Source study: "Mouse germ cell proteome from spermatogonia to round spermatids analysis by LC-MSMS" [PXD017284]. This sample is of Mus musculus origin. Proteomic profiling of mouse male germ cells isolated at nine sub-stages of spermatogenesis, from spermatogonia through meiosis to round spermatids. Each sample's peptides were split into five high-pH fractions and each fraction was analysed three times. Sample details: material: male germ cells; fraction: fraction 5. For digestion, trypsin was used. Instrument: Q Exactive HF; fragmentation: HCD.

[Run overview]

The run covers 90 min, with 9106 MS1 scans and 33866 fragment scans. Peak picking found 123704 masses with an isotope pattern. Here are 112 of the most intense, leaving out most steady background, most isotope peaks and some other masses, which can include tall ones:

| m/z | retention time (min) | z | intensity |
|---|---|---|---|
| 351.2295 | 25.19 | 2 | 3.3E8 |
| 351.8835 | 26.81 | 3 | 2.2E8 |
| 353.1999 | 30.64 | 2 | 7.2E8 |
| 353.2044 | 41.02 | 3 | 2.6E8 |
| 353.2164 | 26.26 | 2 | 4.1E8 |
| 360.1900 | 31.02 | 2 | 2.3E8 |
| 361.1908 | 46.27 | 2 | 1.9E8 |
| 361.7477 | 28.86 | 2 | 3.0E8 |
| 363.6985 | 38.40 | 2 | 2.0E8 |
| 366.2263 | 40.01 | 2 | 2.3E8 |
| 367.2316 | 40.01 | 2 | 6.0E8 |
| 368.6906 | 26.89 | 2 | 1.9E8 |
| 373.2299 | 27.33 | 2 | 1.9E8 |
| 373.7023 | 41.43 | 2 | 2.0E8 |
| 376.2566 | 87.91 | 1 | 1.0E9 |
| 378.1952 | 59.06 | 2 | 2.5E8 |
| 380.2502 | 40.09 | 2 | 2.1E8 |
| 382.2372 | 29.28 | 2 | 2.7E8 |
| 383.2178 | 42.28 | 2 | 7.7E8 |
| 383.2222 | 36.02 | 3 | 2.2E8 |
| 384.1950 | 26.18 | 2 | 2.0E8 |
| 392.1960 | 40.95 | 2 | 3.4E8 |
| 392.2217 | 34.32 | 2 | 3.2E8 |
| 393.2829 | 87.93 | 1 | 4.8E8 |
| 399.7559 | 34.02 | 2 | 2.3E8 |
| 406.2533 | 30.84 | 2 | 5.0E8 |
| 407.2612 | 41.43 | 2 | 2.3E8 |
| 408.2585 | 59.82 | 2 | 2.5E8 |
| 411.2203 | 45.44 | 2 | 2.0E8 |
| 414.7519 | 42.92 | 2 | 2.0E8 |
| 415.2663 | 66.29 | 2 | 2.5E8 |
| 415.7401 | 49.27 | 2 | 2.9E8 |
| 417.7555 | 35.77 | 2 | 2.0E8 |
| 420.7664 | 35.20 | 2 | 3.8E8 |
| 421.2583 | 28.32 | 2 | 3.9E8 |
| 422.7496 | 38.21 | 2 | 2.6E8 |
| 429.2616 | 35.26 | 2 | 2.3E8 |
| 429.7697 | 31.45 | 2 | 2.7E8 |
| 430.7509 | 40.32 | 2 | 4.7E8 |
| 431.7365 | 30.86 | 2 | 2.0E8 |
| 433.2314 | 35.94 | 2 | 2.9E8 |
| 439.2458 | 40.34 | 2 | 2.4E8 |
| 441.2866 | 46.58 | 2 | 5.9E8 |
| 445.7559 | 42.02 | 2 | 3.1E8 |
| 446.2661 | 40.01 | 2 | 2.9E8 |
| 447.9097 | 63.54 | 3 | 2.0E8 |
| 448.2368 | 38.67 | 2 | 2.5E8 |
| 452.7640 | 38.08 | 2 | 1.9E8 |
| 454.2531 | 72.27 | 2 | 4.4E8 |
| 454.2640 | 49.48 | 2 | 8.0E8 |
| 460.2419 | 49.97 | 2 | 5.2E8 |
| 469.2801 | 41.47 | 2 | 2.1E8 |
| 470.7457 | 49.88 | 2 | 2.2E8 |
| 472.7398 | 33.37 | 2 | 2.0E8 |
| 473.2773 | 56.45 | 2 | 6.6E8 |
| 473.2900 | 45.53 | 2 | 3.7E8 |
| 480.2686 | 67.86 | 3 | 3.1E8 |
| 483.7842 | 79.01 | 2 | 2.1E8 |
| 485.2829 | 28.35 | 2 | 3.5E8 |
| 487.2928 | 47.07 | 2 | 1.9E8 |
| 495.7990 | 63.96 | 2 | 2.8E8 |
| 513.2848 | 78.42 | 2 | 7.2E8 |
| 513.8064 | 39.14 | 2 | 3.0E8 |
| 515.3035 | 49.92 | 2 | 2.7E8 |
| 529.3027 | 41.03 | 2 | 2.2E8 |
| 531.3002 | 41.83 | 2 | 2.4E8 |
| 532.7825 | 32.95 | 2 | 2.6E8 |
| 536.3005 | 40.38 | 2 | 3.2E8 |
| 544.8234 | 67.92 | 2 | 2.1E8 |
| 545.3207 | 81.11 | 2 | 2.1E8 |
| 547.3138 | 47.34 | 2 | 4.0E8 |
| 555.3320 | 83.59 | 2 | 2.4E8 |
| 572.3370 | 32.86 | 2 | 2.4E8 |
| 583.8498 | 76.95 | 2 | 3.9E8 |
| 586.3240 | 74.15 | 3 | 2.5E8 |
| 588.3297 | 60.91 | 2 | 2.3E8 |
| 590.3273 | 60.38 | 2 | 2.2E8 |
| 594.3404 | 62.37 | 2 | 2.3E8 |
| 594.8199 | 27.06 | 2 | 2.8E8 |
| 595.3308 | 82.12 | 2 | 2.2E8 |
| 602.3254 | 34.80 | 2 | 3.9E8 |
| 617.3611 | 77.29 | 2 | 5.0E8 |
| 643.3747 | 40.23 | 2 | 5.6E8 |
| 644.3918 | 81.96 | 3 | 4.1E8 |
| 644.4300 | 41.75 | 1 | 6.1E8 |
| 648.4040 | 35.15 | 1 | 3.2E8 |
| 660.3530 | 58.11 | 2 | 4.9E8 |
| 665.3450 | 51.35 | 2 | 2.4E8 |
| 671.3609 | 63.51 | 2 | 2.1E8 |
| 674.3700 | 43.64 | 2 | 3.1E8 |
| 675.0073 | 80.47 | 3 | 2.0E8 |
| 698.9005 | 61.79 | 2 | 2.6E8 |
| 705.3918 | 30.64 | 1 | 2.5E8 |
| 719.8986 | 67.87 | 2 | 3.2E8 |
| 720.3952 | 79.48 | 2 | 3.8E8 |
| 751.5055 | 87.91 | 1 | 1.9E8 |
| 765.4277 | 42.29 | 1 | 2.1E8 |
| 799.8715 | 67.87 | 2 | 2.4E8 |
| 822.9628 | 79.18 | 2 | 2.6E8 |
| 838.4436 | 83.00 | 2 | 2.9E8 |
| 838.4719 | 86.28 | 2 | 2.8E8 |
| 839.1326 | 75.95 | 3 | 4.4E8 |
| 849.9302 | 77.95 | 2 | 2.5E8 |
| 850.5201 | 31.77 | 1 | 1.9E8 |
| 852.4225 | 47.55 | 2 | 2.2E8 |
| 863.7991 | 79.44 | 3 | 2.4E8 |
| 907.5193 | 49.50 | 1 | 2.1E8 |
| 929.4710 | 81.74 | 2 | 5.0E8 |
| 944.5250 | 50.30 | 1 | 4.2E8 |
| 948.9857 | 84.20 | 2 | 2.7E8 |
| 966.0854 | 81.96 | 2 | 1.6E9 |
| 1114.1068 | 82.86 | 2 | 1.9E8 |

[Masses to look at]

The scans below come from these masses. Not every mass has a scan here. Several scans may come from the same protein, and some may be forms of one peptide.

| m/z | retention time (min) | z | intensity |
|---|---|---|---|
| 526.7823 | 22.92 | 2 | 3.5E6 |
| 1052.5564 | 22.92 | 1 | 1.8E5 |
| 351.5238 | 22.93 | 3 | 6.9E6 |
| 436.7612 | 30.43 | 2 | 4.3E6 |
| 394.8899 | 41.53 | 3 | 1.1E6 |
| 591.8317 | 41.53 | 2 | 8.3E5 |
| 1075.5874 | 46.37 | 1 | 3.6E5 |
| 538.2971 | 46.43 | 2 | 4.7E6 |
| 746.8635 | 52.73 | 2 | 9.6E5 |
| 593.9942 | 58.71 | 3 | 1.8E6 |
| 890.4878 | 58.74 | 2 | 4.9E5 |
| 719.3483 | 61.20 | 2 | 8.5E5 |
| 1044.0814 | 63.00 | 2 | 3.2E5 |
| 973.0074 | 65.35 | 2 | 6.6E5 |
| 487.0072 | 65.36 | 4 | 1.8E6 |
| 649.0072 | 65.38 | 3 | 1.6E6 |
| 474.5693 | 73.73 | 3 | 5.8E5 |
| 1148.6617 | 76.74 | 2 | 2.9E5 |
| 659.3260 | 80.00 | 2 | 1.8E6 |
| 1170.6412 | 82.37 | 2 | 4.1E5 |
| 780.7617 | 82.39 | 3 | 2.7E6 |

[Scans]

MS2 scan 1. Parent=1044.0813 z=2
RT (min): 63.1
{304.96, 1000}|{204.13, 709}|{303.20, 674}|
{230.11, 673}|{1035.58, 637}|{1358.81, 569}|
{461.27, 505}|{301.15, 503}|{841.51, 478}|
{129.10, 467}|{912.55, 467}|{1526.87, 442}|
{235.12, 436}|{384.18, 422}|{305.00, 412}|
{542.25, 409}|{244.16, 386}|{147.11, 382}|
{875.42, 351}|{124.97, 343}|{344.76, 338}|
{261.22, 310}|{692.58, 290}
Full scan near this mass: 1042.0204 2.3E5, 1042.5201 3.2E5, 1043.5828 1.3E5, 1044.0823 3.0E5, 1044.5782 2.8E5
Fragment annotation: {"147.11": "y1 +K", "204.13": "y2 +G", "303.20": "y3 +V", "461.27": "y5 +GT", "841.51": "y9", "912.55": "y10 +A", "1358.81": "y14", "230.11": "b3 +SAA", "301.15": "b4 +A", "129.10": "y1-H2O", "542.25": "b7-H2O", "235.12": "int(PH)"}
Putative peptide: SAAAATSPAPHLVAGPLLGTVGK picked at isotope +1
ID confidence: 90%
From: Protein capicua homolog (Cic, Q924A2)

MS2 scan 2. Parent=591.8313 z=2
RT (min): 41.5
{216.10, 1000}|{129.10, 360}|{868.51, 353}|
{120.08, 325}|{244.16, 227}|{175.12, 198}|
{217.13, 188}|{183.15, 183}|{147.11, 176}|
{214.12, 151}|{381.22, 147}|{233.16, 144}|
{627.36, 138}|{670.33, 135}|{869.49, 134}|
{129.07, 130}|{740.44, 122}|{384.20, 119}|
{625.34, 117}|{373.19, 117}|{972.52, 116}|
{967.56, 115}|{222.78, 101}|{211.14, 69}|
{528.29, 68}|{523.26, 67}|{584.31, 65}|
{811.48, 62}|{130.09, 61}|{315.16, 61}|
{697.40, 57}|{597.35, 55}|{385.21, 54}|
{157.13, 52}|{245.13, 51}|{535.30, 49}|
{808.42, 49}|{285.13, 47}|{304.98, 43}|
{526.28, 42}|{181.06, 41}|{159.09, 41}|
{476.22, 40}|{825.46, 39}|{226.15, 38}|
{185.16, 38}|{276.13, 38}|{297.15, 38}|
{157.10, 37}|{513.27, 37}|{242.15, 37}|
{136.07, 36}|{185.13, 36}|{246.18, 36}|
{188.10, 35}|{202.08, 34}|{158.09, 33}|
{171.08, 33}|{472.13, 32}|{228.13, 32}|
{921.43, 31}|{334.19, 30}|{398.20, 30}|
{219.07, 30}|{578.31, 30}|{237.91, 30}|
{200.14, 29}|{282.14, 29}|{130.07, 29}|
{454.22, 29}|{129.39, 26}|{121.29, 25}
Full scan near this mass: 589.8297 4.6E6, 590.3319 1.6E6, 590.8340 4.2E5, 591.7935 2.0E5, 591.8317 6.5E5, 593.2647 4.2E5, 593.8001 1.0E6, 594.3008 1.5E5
Fragment annotation: {"147.11": "y1 +K", "385.21": "y3 +HT", "513.27": "y4 +Q", "584.31": "y5 +A", "697.40": "y6 +L", "825.46": "y7 +Q", "972.52": "y8 +F", "535.30": "y9 2+ +P", "211.14": "b2 +LP", "129.10": "y1-H2O", "130.09": "y1-NH3", "808.42": "y7-NH3", "526.28": "y9-H2O 2+", "183.15": "a2", "120.08": "F immonium"}
Putative peptide: LPFQLAQHTK
ID confidence: 99%
From: Zinc finger protein 654 (Znf654, Q9DAU9)

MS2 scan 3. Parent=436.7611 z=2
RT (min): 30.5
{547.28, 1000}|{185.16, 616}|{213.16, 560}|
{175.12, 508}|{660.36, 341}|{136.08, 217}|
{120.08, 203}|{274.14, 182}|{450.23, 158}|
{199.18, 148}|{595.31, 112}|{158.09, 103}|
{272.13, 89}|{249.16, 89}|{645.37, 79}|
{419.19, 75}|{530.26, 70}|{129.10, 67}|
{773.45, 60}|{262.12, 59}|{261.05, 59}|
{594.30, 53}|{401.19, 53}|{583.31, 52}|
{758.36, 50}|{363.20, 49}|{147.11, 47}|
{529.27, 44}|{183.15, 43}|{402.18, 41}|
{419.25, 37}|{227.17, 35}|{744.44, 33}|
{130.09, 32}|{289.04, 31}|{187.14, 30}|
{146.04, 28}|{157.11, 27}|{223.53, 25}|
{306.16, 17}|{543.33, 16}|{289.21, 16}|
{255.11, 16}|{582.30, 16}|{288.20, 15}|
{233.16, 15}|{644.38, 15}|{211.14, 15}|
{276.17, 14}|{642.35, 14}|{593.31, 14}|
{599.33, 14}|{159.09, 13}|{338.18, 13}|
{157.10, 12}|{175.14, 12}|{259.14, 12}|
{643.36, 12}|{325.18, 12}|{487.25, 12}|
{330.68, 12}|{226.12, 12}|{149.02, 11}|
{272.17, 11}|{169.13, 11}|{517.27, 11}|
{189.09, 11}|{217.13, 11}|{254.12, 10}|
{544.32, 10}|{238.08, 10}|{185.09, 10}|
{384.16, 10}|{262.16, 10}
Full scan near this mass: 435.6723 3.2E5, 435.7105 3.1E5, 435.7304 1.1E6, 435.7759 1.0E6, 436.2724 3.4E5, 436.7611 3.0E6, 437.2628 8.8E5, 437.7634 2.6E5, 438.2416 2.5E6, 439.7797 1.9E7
Fragment annotation: {"175.12": "y1 +R", "276.17": "y2 +T", "363.20": "y3 +S", "450.23": "y4 +S", "547.28": "y5 +P", "274.14": "y5 2+", "660.36": "y6 +L", "330.68": "y6 2+", "773.45": "y7 +L", "213.16": "b2 +VL", "157.11": "y1-H2O", "158.09": "y1-NH3", "259.14": "y2-NH3", "529.27": "y5-H2O", "530.26": "y5-NH3", "642.35": "y6-H2O", "185.16": "a2", "157.10": "int(PS-CO)", "183.15": "int(LP-CO)", "185.09": "int(PS)", "189.09": "int(ST)", "199.18": "int(LL-CO)", "211.14": "int(LP)", "227.17": "int(LL)"}
Putative peptide: VLLPSSTR
ID confidence: 99%
From: Protein capicua homolog (Cic, Q924A2)

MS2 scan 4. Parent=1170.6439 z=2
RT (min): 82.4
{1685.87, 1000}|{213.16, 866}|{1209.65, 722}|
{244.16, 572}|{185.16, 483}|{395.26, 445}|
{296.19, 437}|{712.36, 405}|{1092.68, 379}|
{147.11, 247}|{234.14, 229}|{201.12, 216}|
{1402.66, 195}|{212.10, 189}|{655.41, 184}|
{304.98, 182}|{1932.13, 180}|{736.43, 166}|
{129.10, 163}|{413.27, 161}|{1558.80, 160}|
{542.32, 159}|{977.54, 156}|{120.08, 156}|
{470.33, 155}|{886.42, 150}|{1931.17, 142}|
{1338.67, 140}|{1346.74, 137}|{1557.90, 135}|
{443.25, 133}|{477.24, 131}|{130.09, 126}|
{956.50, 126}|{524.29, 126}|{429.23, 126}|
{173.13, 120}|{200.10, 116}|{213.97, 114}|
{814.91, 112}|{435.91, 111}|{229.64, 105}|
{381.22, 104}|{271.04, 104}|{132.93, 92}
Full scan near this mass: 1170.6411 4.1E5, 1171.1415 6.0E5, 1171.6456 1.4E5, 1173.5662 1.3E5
Fragment annotation: {"147.11": "y1 +K", "234.14": "y2 +S", "381.22": "y3 +F", "712.36": "y6 +PSF", "886.42": "y8 +SS", "1209.65": "y11 +PLI", "1685.87": "y15", "213.16": "b2 +IV", "413.27": "b4 +LS", "655.41": "b6 +LE", "129.10": "y1-H2O", "130.09": "y1-NH3", "395.26": "b4-H2O", "185.16": "a2", "173.13": "int(LS-CO)", "201.12": "int(LS)", "443.25": "int(LSLE)", "477.24": "int(PLEH)", "120.08": "F immonium"}
Putative peptide: IVLSLEPLEHPLISSPSFFSK
ID confidence: 90%
From: Telomere-associated protein RIF1 (Rif1, Q6PR54)

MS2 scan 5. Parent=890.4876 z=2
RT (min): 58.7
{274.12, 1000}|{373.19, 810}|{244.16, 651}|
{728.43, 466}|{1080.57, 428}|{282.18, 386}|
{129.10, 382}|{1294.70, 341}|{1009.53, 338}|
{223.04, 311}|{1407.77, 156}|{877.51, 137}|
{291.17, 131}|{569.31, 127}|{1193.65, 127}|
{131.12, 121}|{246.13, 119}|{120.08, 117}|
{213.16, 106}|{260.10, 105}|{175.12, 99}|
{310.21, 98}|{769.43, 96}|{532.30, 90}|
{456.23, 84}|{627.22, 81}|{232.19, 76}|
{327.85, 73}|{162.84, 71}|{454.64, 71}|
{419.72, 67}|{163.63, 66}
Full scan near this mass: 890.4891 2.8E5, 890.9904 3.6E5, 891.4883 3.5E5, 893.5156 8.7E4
Fragment annotation: {"291.17": "y3 +SGK", "532.30": "y5 +LQ", "728.43": "y7 +PV", "1009.53": "y10 +GSH", "1080.57": "y11 +A", "1193.65": "y12 +L", "1294.70": "y13 +T", "274.12": "b2 +IC(cam)", "373.19": "b3 +V", "129.10": "y1-H2O", "569.31": "b5-H2O", "246.13": "a2", "213.16": "int(VI)", "260.10": "int(C(cam)V)", "310.21": "int(PVL)"}
Putative peptide: IC(cam)VITLAGSHPVLQSGK
ID confidence: 99%
From: Protein Abitram (Abitram, Q80ZQ9)

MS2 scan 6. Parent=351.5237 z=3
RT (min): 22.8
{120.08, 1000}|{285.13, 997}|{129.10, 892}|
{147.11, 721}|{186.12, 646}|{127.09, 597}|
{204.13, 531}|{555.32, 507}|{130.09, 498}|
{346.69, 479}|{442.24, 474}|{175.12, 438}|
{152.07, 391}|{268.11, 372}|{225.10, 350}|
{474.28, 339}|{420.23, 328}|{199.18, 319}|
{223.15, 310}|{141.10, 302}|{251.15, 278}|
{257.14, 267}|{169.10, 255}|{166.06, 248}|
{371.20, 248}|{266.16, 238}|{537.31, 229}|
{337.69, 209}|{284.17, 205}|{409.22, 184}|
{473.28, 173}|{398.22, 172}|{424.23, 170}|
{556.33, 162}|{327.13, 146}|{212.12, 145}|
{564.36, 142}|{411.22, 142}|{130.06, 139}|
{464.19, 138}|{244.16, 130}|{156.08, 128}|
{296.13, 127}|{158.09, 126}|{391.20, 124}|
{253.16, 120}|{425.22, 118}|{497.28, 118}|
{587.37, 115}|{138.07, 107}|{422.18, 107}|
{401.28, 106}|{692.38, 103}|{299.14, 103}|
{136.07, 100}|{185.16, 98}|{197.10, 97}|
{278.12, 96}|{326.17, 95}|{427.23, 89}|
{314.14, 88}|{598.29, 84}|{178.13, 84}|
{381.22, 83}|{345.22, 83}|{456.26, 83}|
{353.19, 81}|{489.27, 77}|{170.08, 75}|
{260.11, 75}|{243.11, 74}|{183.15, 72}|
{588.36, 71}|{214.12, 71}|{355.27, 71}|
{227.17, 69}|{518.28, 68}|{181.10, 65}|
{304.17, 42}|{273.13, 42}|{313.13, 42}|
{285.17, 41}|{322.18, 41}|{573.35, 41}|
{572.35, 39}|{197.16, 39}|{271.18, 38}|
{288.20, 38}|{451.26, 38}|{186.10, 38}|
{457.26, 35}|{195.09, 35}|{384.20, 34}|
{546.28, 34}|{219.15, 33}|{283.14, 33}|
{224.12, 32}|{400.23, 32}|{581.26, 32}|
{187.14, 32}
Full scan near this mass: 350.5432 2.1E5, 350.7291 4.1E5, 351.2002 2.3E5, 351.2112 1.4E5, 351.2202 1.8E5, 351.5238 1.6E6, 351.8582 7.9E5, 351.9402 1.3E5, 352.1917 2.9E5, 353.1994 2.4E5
Fragment annotation: {"147.11": "y1 +K", "284.17": "y2 +H", "371.20": "y3 +S", "186.10": "y3 2+", "442.24": "y4 +A", "555.32": "y5 +I", "692.38": "y6 +H", "346.69": "y6 2+", "420.23": "y7 2+ +F", "214.12": "b2 +NV", "129.10": "y1-H2O", "130.09": "y1-NH3", "266.16": "y2-H2O", "353.19": "y3-H2O", "424.23": "y4-H2O", "537.31": "y5-H2O", "337.69": "y6-H2O 2+", "411.22": "y7-H2O 2+", "186.12": "a2", "278.12": "int(ASH-H2O)", "296.13": "int(ASH)", "322.18": "int(HIA)", "384.20": "int(VFH)", "398.22": "int(FHI)", "409.22": "int(HIAS)", "120.08": "F immonium"}
Putative peptide: NVFHIASHK
ID confidence: 99%
From: Ribosomal biogenesis factor (Rbis, Q0VG62)

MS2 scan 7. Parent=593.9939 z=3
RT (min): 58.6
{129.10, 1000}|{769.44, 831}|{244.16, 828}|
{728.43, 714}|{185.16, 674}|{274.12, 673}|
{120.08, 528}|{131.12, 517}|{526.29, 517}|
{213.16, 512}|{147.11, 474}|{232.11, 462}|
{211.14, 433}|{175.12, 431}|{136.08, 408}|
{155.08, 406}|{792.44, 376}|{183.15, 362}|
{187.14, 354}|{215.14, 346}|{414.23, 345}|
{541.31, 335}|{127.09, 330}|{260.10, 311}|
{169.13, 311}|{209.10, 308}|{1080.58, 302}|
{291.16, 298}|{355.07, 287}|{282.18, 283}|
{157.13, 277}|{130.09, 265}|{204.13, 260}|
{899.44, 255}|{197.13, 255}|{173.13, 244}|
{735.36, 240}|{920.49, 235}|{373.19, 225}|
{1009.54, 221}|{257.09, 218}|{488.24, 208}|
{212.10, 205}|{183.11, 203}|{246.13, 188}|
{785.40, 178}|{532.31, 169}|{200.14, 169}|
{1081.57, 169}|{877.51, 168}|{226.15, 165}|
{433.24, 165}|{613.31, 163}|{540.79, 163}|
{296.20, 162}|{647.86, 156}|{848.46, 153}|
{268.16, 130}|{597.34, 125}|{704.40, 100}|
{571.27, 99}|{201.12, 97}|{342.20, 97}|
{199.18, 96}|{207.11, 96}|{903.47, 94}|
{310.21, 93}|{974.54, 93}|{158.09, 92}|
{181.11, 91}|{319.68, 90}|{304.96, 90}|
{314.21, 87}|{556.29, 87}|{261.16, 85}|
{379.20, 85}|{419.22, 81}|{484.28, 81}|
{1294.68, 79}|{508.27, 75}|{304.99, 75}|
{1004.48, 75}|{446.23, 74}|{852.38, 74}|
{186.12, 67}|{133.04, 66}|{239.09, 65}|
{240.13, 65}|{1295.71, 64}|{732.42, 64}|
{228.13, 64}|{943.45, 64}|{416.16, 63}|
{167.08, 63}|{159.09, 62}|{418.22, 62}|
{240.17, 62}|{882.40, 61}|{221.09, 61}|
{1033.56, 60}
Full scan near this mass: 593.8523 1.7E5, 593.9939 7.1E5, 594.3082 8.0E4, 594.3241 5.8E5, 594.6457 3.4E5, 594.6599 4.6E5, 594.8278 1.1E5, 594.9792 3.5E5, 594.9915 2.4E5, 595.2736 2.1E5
The same neutral mass as scan 5, at another charge and at about the same time. Shared peaks include that scan's b2, b3, y3, y5, y7, y10 and y11.
Fragment annotation: {"147.11": "y1 +K", "204.13": "y2 +G", "291.16": "y3 +S", "419.22": "y4 +Q", "532.31": "y5 +L", "728.43": "y7 +PV", "433.24": "y8 2+ +H", "1009.54": "y10 +GS", "1080.58": "y11 +A", "540.79": "y11 2+", "647.86": "y13 2+ +TL", "704.40": "y14 2+ +I", "274.12": "b2 +IC(cam)", "373.19": "b3 +V", "129.10": "y1-H2O", "130.09": "y1-NH3", "186.12": "y2-H2O", "848.46": "y8-NH3", "246.13": "a2", "296.20": "int(VIT-H2O)", "310.21": "int(PVL)", "314.21": "int(VIT)", "133.04": "C(cam) immonium"}
Putative peptide: IC(cam)VITLAGSHPVLQSGK
ID confidence: 99%
From: Protein Abitram (Abitram, Q80ZQ9)

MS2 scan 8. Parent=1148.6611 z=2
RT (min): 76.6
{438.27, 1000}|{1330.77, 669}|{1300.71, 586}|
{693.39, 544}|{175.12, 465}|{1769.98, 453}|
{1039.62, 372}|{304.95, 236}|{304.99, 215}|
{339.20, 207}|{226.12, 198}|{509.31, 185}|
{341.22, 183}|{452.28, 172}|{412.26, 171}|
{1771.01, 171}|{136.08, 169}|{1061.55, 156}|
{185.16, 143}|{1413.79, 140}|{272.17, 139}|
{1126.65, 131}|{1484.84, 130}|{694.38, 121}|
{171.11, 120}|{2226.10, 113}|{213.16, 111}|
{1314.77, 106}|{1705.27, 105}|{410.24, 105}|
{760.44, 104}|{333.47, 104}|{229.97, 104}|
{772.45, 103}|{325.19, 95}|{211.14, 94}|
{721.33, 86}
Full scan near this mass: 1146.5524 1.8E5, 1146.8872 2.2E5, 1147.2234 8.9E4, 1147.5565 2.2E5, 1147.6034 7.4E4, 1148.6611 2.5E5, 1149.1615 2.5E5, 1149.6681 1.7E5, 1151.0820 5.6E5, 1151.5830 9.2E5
Fragment annotation: {"341.22": "y3 +PPK", "438.27": "y4 +P", "509.31": "y5 +A", "693.39": "y7 +PS", "1330.77": "y13", "1769.98": "y18", "213.16": "b2 +VL", "1771.01": "b19-NH3", "185.16": "a2", "171.11": "int(GI)", "211.14": "int(IP)", "339.20": "int(AGIP)"}
Putative peptide: VLAATAPTAGIPILQSVPSAPPPK
ID confidence: 90%
From: Protein capicua homolog (Cic, Q924A2)

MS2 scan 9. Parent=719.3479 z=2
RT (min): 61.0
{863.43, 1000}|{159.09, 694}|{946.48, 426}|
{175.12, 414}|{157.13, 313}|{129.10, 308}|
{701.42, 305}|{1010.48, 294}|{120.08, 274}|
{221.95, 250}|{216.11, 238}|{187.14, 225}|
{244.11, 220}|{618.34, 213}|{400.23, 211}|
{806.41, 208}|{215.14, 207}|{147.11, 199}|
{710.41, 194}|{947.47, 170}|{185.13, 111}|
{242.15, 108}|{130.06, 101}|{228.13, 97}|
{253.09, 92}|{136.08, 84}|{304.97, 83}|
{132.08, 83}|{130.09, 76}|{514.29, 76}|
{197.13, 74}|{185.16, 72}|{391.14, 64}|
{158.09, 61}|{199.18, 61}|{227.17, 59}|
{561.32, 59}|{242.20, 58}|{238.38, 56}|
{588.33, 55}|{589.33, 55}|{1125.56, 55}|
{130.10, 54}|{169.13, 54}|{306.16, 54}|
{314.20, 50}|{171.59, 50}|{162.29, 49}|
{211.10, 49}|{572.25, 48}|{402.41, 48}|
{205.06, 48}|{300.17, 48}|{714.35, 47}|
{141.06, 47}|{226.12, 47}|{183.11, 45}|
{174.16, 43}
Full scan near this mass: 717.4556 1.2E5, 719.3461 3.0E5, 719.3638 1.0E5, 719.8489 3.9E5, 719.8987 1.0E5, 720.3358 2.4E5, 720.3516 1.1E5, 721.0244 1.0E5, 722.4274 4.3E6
Fragment annotation: {"175.12": "y1 +R", "306.16": "y2 +M", "561.32": "y5 +AAL", "618.34": "y6 +G", "806.41": "y8 +ST", "863.43": "y9 +G", "1010.48": "y10 +M(ox)", "185.13": "b2 +AL", "242.15": "b3 +G", "158.09": "y1-NH3", "946.48": "y10-CH4SO", "157.13": "a2", "205.06": "int(M(ox)G)", "216.11": "int(GW-CO)", "244.11": "int(GW)", "391.14": "int(GWM(ox))", "159.09": "W immonium"}
Putative peptide: ALGWM(ox)GSTGAALMR
ID confidence: 99%
From: Cytoplasmic 60S subunit biogenesis factor ZNF622 (Znf622, Q91VY9)

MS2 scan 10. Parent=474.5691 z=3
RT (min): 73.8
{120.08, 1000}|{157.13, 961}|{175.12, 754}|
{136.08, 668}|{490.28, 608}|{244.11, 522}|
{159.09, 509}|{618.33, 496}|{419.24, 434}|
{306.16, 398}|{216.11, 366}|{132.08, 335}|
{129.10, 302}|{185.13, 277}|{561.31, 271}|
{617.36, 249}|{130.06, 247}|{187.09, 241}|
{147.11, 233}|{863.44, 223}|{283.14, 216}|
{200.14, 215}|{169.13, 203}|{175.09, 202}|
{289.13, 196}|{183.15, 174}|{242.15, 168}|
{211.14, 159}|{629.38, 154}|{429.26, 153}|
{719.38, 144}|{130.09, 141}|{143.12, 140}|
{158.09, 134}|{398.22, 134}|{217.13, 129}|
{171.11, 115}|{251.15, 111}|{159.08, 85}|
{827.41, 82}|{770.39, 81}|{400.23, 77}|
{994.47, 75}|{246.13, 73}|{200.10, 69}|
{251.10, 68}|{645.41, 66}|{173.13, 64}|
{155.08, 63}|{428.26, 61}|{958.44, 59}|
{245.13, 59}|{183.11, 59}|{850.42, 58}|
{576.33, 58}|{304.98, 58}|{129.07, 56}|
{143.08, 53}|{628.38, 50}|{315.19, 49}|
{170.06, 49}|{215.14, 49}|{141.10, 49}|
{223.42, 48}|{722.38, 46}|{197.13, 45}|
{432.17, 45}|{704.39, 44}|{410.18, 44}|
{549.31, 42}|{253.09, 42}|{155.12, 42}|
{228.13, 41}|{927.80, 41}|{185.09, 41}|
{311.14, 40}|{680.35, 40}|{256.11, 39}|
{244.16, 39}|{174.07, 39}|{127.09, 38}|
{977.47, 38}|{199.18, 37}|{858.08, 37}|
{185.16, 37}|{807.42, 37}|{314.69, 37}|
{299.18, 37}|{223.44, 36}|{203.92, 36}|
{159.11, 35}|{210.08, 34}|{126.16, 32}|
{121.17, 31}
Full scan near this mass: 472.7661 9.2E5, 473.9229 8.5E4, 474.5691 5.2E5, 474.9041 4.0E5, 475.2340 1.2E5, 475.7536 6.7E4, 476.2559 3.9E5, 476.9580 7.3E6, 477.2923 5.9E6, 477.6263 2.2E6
Relative to scan 9, this peptide measures about 16.00 Da lighter. The peaks in common include that scan's b2, b3, y1, y2, y5, y6 and y9. Moved by the same mass: that scan's y10 to 994.47.
Fragment annotation: {"175.12": "y1 +R", "306.16": "y2 +M", "419.24": "y3 +L", "490.28": "y4 +A", "561.31": "y5 +A", "618.33": "y6 +G", "719.38": "y7 +T", "863.44": "y9 +GS", "994.47": "y10 +M", "185.13": "b2 +AL", "242.15": "b3 +G", "158.09": "y1-NH3", "289.13": "y2-NH3", "157.13": "a2", "200.10": "int(GAA)", "432.17": "int(GWMG)", "159.09": "W immonium"}
Putative peptide: ALGWMGSTGAALMR
ID confidence: 99%
From: Cytoplasmic 60S subunit biogenesis factor ZNF622 (Znf622, Q91VY9)

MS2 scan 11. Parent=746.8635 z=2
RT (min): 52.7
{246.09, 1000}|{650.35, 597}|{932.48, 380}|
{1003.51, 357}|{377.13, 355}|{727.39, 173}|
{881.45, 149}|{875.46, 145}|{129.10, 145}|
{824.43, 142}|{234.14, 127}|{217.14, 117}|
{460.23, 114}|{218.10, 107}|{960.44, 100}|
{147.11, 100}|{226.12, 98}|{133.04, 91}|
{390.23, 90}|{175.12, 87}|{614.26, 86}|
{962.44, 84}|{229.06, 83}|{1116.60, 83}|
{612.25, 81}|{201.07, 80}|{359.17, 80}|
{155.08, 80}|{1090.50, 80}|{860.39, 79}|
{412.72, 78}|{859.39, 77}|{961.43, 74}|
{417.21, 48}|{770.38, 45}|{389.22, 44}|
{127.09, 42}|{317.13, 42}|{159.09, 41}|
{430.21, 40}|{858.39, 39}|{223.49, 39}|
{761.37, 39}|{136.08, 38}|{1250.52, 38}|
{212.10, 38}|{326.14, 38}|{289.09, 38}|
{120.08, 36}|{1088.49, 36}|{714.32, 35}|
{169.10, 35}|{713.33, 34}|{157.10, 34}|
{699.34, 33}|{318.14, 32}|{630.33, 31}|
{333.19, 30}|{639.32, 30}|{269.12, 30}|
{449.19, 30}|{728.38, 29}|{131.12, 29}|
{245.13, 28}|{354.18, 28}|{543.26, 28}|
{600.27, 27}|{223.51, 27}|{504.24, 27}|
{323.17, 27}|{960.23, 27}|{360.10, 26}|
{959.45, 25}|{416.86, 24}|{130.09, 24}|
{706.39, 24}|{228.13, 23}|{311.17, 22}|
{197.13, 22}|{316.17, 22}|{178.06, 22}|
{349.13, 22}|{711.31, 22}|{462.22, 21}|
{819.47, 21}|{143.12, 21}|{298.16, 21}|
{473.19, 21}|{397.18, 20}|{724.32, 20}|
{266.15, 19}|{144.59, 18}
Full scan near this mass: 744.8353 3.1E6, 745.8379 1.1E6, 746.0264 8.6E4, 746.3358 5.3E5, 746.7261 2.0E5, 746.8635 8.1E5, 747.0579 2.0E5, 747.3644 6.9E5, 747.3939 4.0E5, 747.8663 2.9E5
Fragment annotation: {"147.11": "y1 +K", "234.14": "y2 +S", "390.23": "y4 +GV", "650.35": "y6 +PY", "875.46": "y8 +PQ", "932.48": "y9 +G", "1003.51": "y10 +A", "1116.60": "y11 +L", "246.09": "b2 +MN", "377.13": "b3 +M", "129.10": "y1-H2O", "130.09": "y1-NH3", "761.37": "y7-NH3", "229.06": "b2-NH3", "360.10": "b3-NH3", "473.19": "b4-NH3", "218.10": "a2", "349.13": "a3", "127.09": "int(GP-CO)", "155.08": "int(GP)", "217.14": "int(ML-CO)", "226.12": "int(PQ)", "245.13": "int(ML)", "316.17": "int(MLA)", "318.14": "int(PYG)", "323.17": "int(PQP)", "354.18": "int(AGPQ)", "359.17": "int(NML)", "417.21": "int(PYGV)", "430.21": "int(NMLA)", "504.24": "int(PYGVS)", "543.26": "int(PQPYG)", "136.08": "Y immonium"}
Putative peptide: MNMLAGPQPYGVSK
ID confidence: 99%
From: 182 kDa tankyrase-1-binding protein (Tnks1bp1, P58871)
Further peaks fit a co-eluting peptide: GVVGPGPAAIAAPGGGGAGPPAVGGGGGR (3+), giving b2 157.10, y1 175.12, y6 460.23, y8 630.33, b9 706.39, b10 819.47, y10 824.43

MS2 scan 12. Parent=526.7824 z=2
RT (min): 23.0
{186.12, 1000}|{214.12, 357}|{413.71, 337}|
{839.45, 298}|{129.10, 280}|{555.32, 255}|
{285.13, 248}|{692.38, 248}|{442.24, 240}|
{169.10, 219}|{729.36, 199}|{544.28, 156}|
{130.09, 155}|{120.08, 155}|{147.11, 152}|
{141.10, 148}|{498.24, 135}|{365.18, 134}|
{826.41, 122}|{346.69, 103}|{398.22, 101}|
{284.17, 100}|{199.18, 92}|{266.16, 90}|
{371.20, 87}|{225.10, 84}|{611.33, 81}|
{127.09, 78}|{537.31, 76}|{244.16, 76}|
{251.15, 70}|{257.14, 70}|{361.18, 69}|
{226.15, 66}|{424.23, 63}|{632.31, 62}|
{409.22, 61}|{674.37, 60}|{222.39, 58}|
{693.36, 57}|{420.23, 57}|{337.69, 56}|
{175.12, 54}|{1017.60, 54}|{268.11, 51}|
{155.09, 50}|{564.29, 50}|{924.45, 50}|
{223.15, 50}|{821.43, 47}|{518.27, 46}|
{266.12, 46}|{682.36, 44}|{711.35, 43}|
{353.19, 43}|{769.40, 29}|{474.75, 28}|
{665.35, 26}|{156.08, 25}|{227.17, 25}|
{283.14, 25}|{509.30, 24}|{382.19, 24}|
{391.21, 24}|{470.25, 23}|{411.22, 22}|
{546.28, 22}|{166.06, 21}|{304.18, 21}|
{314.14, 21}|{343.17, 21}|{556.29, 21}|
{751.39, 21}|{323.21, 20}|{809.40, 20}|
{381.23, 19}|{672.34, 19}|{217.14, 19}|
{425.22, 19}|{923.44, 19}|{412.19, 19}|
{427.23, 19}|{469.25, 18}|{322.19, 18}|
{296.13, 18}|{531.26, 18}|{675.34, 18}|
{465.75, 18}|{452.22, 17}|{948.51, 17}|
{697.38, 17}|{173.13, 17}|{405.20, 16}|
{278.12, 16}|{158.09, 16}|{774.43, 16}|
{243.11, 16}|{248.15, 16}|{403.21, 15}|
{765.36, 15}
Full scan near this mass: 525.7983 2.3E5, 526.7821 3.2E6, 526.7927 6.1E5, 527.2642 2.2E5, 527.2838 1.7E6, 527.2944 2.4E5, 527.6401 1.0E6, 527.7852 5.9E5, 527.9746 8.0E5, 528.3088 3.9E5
Same neutral mass as scan 6, in a different charge state and at about the same time. Shared peaks include that scan's y1, y2, y3, y4, y5, y6, y6 2+ and y7 2+.
Fragment annotation: {"147.11": "y1 +K", "284.17": "y2 +H", "371.20": "y3 +S", "442.24": "y4 +A", "555.32": "y5 +I", "692.38": "y6 +H", "346.69": "y6 2+", "839.45": "y7 +F", "420.23": "y7 2+", "214.12": "b2 +NV", "361.18": "b3 +F", "498.24": "b4 +H", "611.33": "b5 +I", "682.36": "b6 +A", "129.10": "y1-H2O", "130.09": "y1-NH3", "266.16": "y2-H2O", "353.19": "y3-H2O", "424.23": "y4-H2O", "537.31": "y5-H2O", "674.37": "y6-H2O", "337.69": "y6-H2O 2+", "821.43": "y7-H2O", "411.22": "y7-H2O 2+", "343.17": "b3-H2O", "751.39": "b7-H2O", "186.12": "a2", "470.25": "a4", "518.27": "precursor-NH3 2+", "223.15": "int(HI-CO)", "225.10": "int(SH)", "251.15": "int(HI)", "257.14": "int(FH-CO)", "278.12": "int(ASH-H2O)", "285.13": "int(FH)", "296.13": "int(ASH)", "322.19": "int(HIA)", "398.22": "int(FHI)", "409.22": "int(HIAS)", "469.25": "int(FHIA)", "120.08": "F immonium"}
Putative peptide: NVFHIASHK
ID confidence: 99%
From: Ribosomal biogenesis factor (Rbis, Q0VG62)
Further peaks fit a co-eluting peptide: LLPPTQNNR (2+), giving y1 175.12, b2 227.17, y4 531.26, y5 632.31, y6 729.36, y7 826.41

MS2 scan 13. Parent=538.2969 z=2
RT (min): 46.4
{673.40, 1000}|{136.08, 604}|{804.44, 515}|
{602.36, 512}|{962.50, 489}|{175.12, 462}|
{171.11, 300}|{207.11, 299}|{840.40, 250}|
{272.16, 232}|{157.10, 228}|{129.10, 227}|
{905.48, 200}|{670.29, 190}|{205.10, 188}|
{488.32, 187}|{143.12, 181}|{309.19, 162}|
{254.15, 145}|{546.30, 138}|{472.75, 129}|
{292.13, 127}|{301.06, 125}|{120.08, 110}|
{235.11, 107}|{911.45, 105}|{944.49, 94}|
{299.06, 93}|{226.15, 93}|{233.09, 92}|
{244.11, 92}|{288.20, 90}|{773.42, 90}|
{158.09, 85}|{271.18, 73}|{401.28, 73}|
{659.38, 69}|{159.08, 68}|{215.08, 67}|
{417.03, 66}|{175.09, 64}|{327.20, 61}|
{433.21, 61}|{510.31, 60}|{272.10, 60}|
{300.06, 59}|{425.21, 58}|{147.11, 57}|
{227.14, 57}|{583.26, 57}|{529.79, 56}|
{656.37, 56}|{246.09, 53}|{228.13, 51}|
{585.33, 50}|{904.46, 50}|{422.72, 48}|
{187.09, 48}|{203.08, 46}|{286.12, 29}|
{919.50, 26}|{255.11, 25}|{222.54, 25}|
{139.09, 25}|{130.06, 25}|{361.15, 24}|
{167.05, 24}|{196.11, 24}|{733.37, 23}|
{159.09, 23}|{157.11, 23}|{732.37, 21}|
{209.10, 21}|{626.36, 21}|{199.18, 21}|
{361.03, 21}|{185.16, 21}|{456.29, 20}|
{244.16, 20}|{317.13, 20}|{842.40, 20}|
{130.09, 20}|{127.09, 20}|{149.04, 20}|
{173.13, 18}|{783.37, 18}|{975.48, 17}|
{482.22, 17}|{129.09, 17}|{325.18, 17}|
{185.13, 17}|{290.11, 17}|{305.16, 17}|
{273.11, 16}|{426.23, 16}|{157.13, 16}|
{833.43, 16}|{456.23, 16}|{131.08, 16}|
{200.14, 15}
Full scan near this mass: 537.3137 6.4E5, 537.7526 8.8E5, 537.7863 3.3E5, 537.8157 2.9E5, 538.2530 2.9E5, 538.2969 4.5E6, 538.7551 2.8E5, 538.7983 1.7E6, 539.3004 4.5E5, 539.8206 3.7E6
Fragment annotation: {"175.12": "y1 +R", "288.20": "y2 +I", "401.28": "y3 +I", "488.32": "y4 +S", "602.36": "y5 +N", "673.40": "y6 +A", "804.44": "y7 +M", "905.48": "y8 +T", "962.50": "y9 +G", "171.11": "b2 +LG", "272.16": "b3 +T", "157.11": "y1-H2O", "158.09": "y1-NH3", "271.18": "y2-NH3", "585.33": "y5-NH3", "656.37": "y6-NH3", "944.49": "y9-H2O", "472.75": "y9-H2O 2+", "254.15": "b3-H2O", "456.23": "b5-H2O", "143.12": "a2", "244.16": "a3", "529.79": "precursor-NH3 2+", "131.08": "int(GT-CO)", "159.08": "int(GT)", "175.09": "int(MA-CO)", "203.08": "int(MA)", "205.10": "int(TM-CO)", "215.08": "int(TM-H2O)", "233.09": "int(TM)", "272.10": "int(GTM-H2O)", "290.11": "int(GTM)", "317.13": "int(MAN)", "361.15": "int(GTMA)"}
Putative peptide: LGTMANSIIR
ID confidence: 99%
From: Telomere-associated protein RIF1 (Rif1, Q6PR54)
Further peaks fit a co-eluting peptide: YAGLSTC(cam)FR (2+), giving b2 235.11, b3 292.13, y3 482.22, y4 583.26, y5 670.29, y6 783.37, y7 840.40

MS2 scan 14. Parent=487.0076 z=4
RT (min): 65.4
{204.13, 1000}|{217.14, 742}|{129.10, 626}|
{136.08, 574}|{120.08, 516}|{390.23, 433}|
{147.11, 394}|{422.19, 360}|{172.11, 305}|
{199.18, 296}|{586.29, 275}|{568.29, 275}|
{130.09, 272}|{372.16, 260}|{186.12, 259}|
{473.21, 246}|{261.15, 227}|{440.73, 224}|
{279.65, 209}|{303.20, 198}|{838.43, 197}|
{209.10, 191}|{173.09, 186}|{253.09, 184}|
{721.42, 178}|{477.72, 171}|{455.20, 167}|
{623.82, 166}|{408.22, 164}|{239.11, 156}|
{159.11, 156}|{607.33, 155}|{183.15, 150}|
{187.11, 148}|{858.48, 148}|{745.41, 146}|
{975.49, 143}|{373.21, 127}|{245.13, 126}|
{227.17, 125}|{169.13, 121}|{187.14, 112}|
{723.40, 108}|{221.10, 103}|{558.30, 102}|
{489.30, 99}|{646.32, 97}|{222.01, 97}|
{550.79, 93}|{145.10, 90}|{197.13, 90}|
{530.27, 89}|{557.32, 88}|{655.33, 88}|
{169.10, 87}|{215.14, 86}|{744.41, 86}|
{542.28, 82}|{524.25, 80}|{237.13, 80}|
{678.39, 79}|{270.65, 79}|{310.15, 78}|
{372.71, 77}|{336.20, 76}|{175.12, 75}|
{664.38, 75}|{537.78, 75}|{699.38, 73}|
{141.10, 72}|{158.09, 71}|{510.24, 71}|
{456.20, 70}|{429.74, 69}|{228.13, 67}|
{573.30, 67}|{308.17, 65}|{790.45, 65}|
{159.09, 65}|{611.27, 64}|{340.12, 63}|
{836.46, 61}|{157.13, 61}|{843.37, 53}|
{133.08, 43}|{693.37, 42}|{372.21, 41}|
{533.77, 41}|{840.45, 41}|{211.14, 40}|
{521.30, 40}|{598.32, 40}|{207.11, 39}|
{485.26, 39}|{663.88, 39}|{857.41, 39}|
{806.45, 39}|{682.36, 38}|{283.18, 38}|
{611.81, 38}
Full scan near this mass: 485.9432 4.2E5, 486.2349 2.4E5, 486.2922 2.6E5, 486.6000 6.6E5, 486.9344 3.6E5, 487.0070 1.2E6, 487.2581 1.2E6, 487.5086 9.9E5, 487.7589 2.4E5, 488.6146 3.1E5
Fragment annotation: {"147.11": "y1 +K", "204.13": "y2 +G", "303.20": "y3 +V", "390.23": "y4 +S", "489.30": "y5 +V", "723.40": "y7 +SF", "838.43": "y8 +D", "975.49": "y9 +H", "537.78": "y10 2+ +V", "573.30": "y11 2+ +A", "623.82": "y12 2+ +T", "372.16": "b3 +YAH", "473.21": "b4 +T", "586.29": "b5 +L", "699.38": "b6 +I", "611.81": "b11 2+", "655.33": "b12 2+ +S", "129.10": "y1-H2O", "130.09": "y1-NH3", "186.12": "y2-H2O", "187.11": "y2-NH3", "373.21": "y4-NH3", "455.20": "b4-H2O", "568.29": "b5-H2O", "646.32": "b12-H2O 2+", "207.11": "a2", "558.30": "a5", "145.10": "int(TA-CO)", "173.09": "int(TA)", "187.14": "int(TL-CO)", "197.13": "int(TL-H2O)", "199.18": "int(LI-CO)", "209.10": "int(AH)", "215.14": "int(TL)", "221.10": "int(HT-H2O)", "227.17": "int(LI)", "237.13": "int(VH)", "239.11": "int(HT)", "253.09": "int(HD)", "308.17": "int(AVH)", "310.15": "int(AHT)", "340.12": "int(HDS)", "120.08": "F immonium", "136.08": "Y immonium"}
Putative peptide: YAHTLITAVHDSFVSVGK
ID confidence: 99%
From: Telomere-associated protein RIF1 (Rif1, Q6PR54)

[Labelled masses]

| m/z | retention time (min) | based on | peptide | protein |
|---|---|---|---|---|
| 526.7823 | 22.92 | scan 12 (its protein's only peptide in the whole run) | NVFHIASHK | Rbis (rests on one peptide) |
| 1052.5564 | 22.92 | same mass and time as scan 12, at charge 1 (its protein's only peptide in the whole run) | NVFHIASHK | Rbis (rests on one peptide) |
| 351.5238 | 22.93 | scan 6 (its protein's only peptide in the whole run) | NVFHIASHK | Rbis (rests on one peptide) |
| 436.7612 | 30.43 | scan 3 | VLLPSSTR | Cic |
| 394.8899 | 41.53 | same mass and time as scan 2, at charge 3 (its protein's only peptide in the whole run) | LPFQLAQHTK | Znf654 (rests on one peptide) |
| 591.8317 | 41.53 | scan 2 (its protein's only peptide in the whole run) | LPFQLAQHTK | Znf654 (rests on one peptide) |
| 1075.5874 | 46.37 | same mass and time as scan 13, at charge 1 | LGTMANSIIR | Rif1 |
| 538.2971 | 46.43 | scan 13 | LGTMANSIIR | Rif1 |
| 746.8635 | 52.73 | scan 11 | MNMLAGPQPYGVSK | Tnks1bp1 |
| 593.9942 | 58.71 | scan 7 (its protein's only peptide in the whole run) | IC(cam)VITLAGSHPVLQSGK | Abitram (rests on one peptide) |
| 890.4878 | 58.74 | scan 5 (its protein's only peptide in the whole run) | IC(cam)VITLAGSHPVLQSGK | Abitram (rests on one peptide) |
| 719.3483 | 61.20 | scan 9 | ALGWM(ox)GSTGAALMR | Znf622 |
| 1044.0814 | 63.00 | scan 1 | SAAAATSPAPHLVAGPLLGTVGK picked at isotope +1 | Cic |
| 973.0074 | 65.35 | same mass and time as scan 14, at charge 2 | YAHTLITAVHDSFVSVGK | Rif1 |
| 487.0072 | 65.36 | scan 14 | YAHTLITAVHDSFVSVGK | Rif1 |
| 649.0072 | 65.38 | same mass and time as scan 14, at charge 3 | YAHTLITAVHDSFVSVGK | Rif1 |
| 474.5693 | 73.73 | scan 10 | ALGWMGSTGAALMR | Znf622 |
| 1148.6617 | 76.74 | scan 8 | VLAATAPTAGIPILQSVPSAPPPK | Cic |
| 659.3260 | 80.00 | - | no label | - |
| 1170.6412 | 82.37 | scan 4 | IVLSLEPLEHPLISSPSFFSK | Rif1 |
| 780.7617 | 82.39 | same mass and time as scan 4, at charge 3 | IVLSLEPLEHPLISSPSFFSK | Rif1 |

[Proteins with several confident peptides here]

- Scans 1, 3 and 8: 3 peptides of Protein capicua homolog (Cic, Q924A2). These scans cover residues 1638-1660, 1781-1804 and 1901-1908 of its 2510 residues.
- Scans 4, 13 and 14: 3 peptides of Telomere-associated protein RIF1 (Rif1, Q6PR54). These scans cover residues 449-487 and 2396-2405 of its 2419 residues.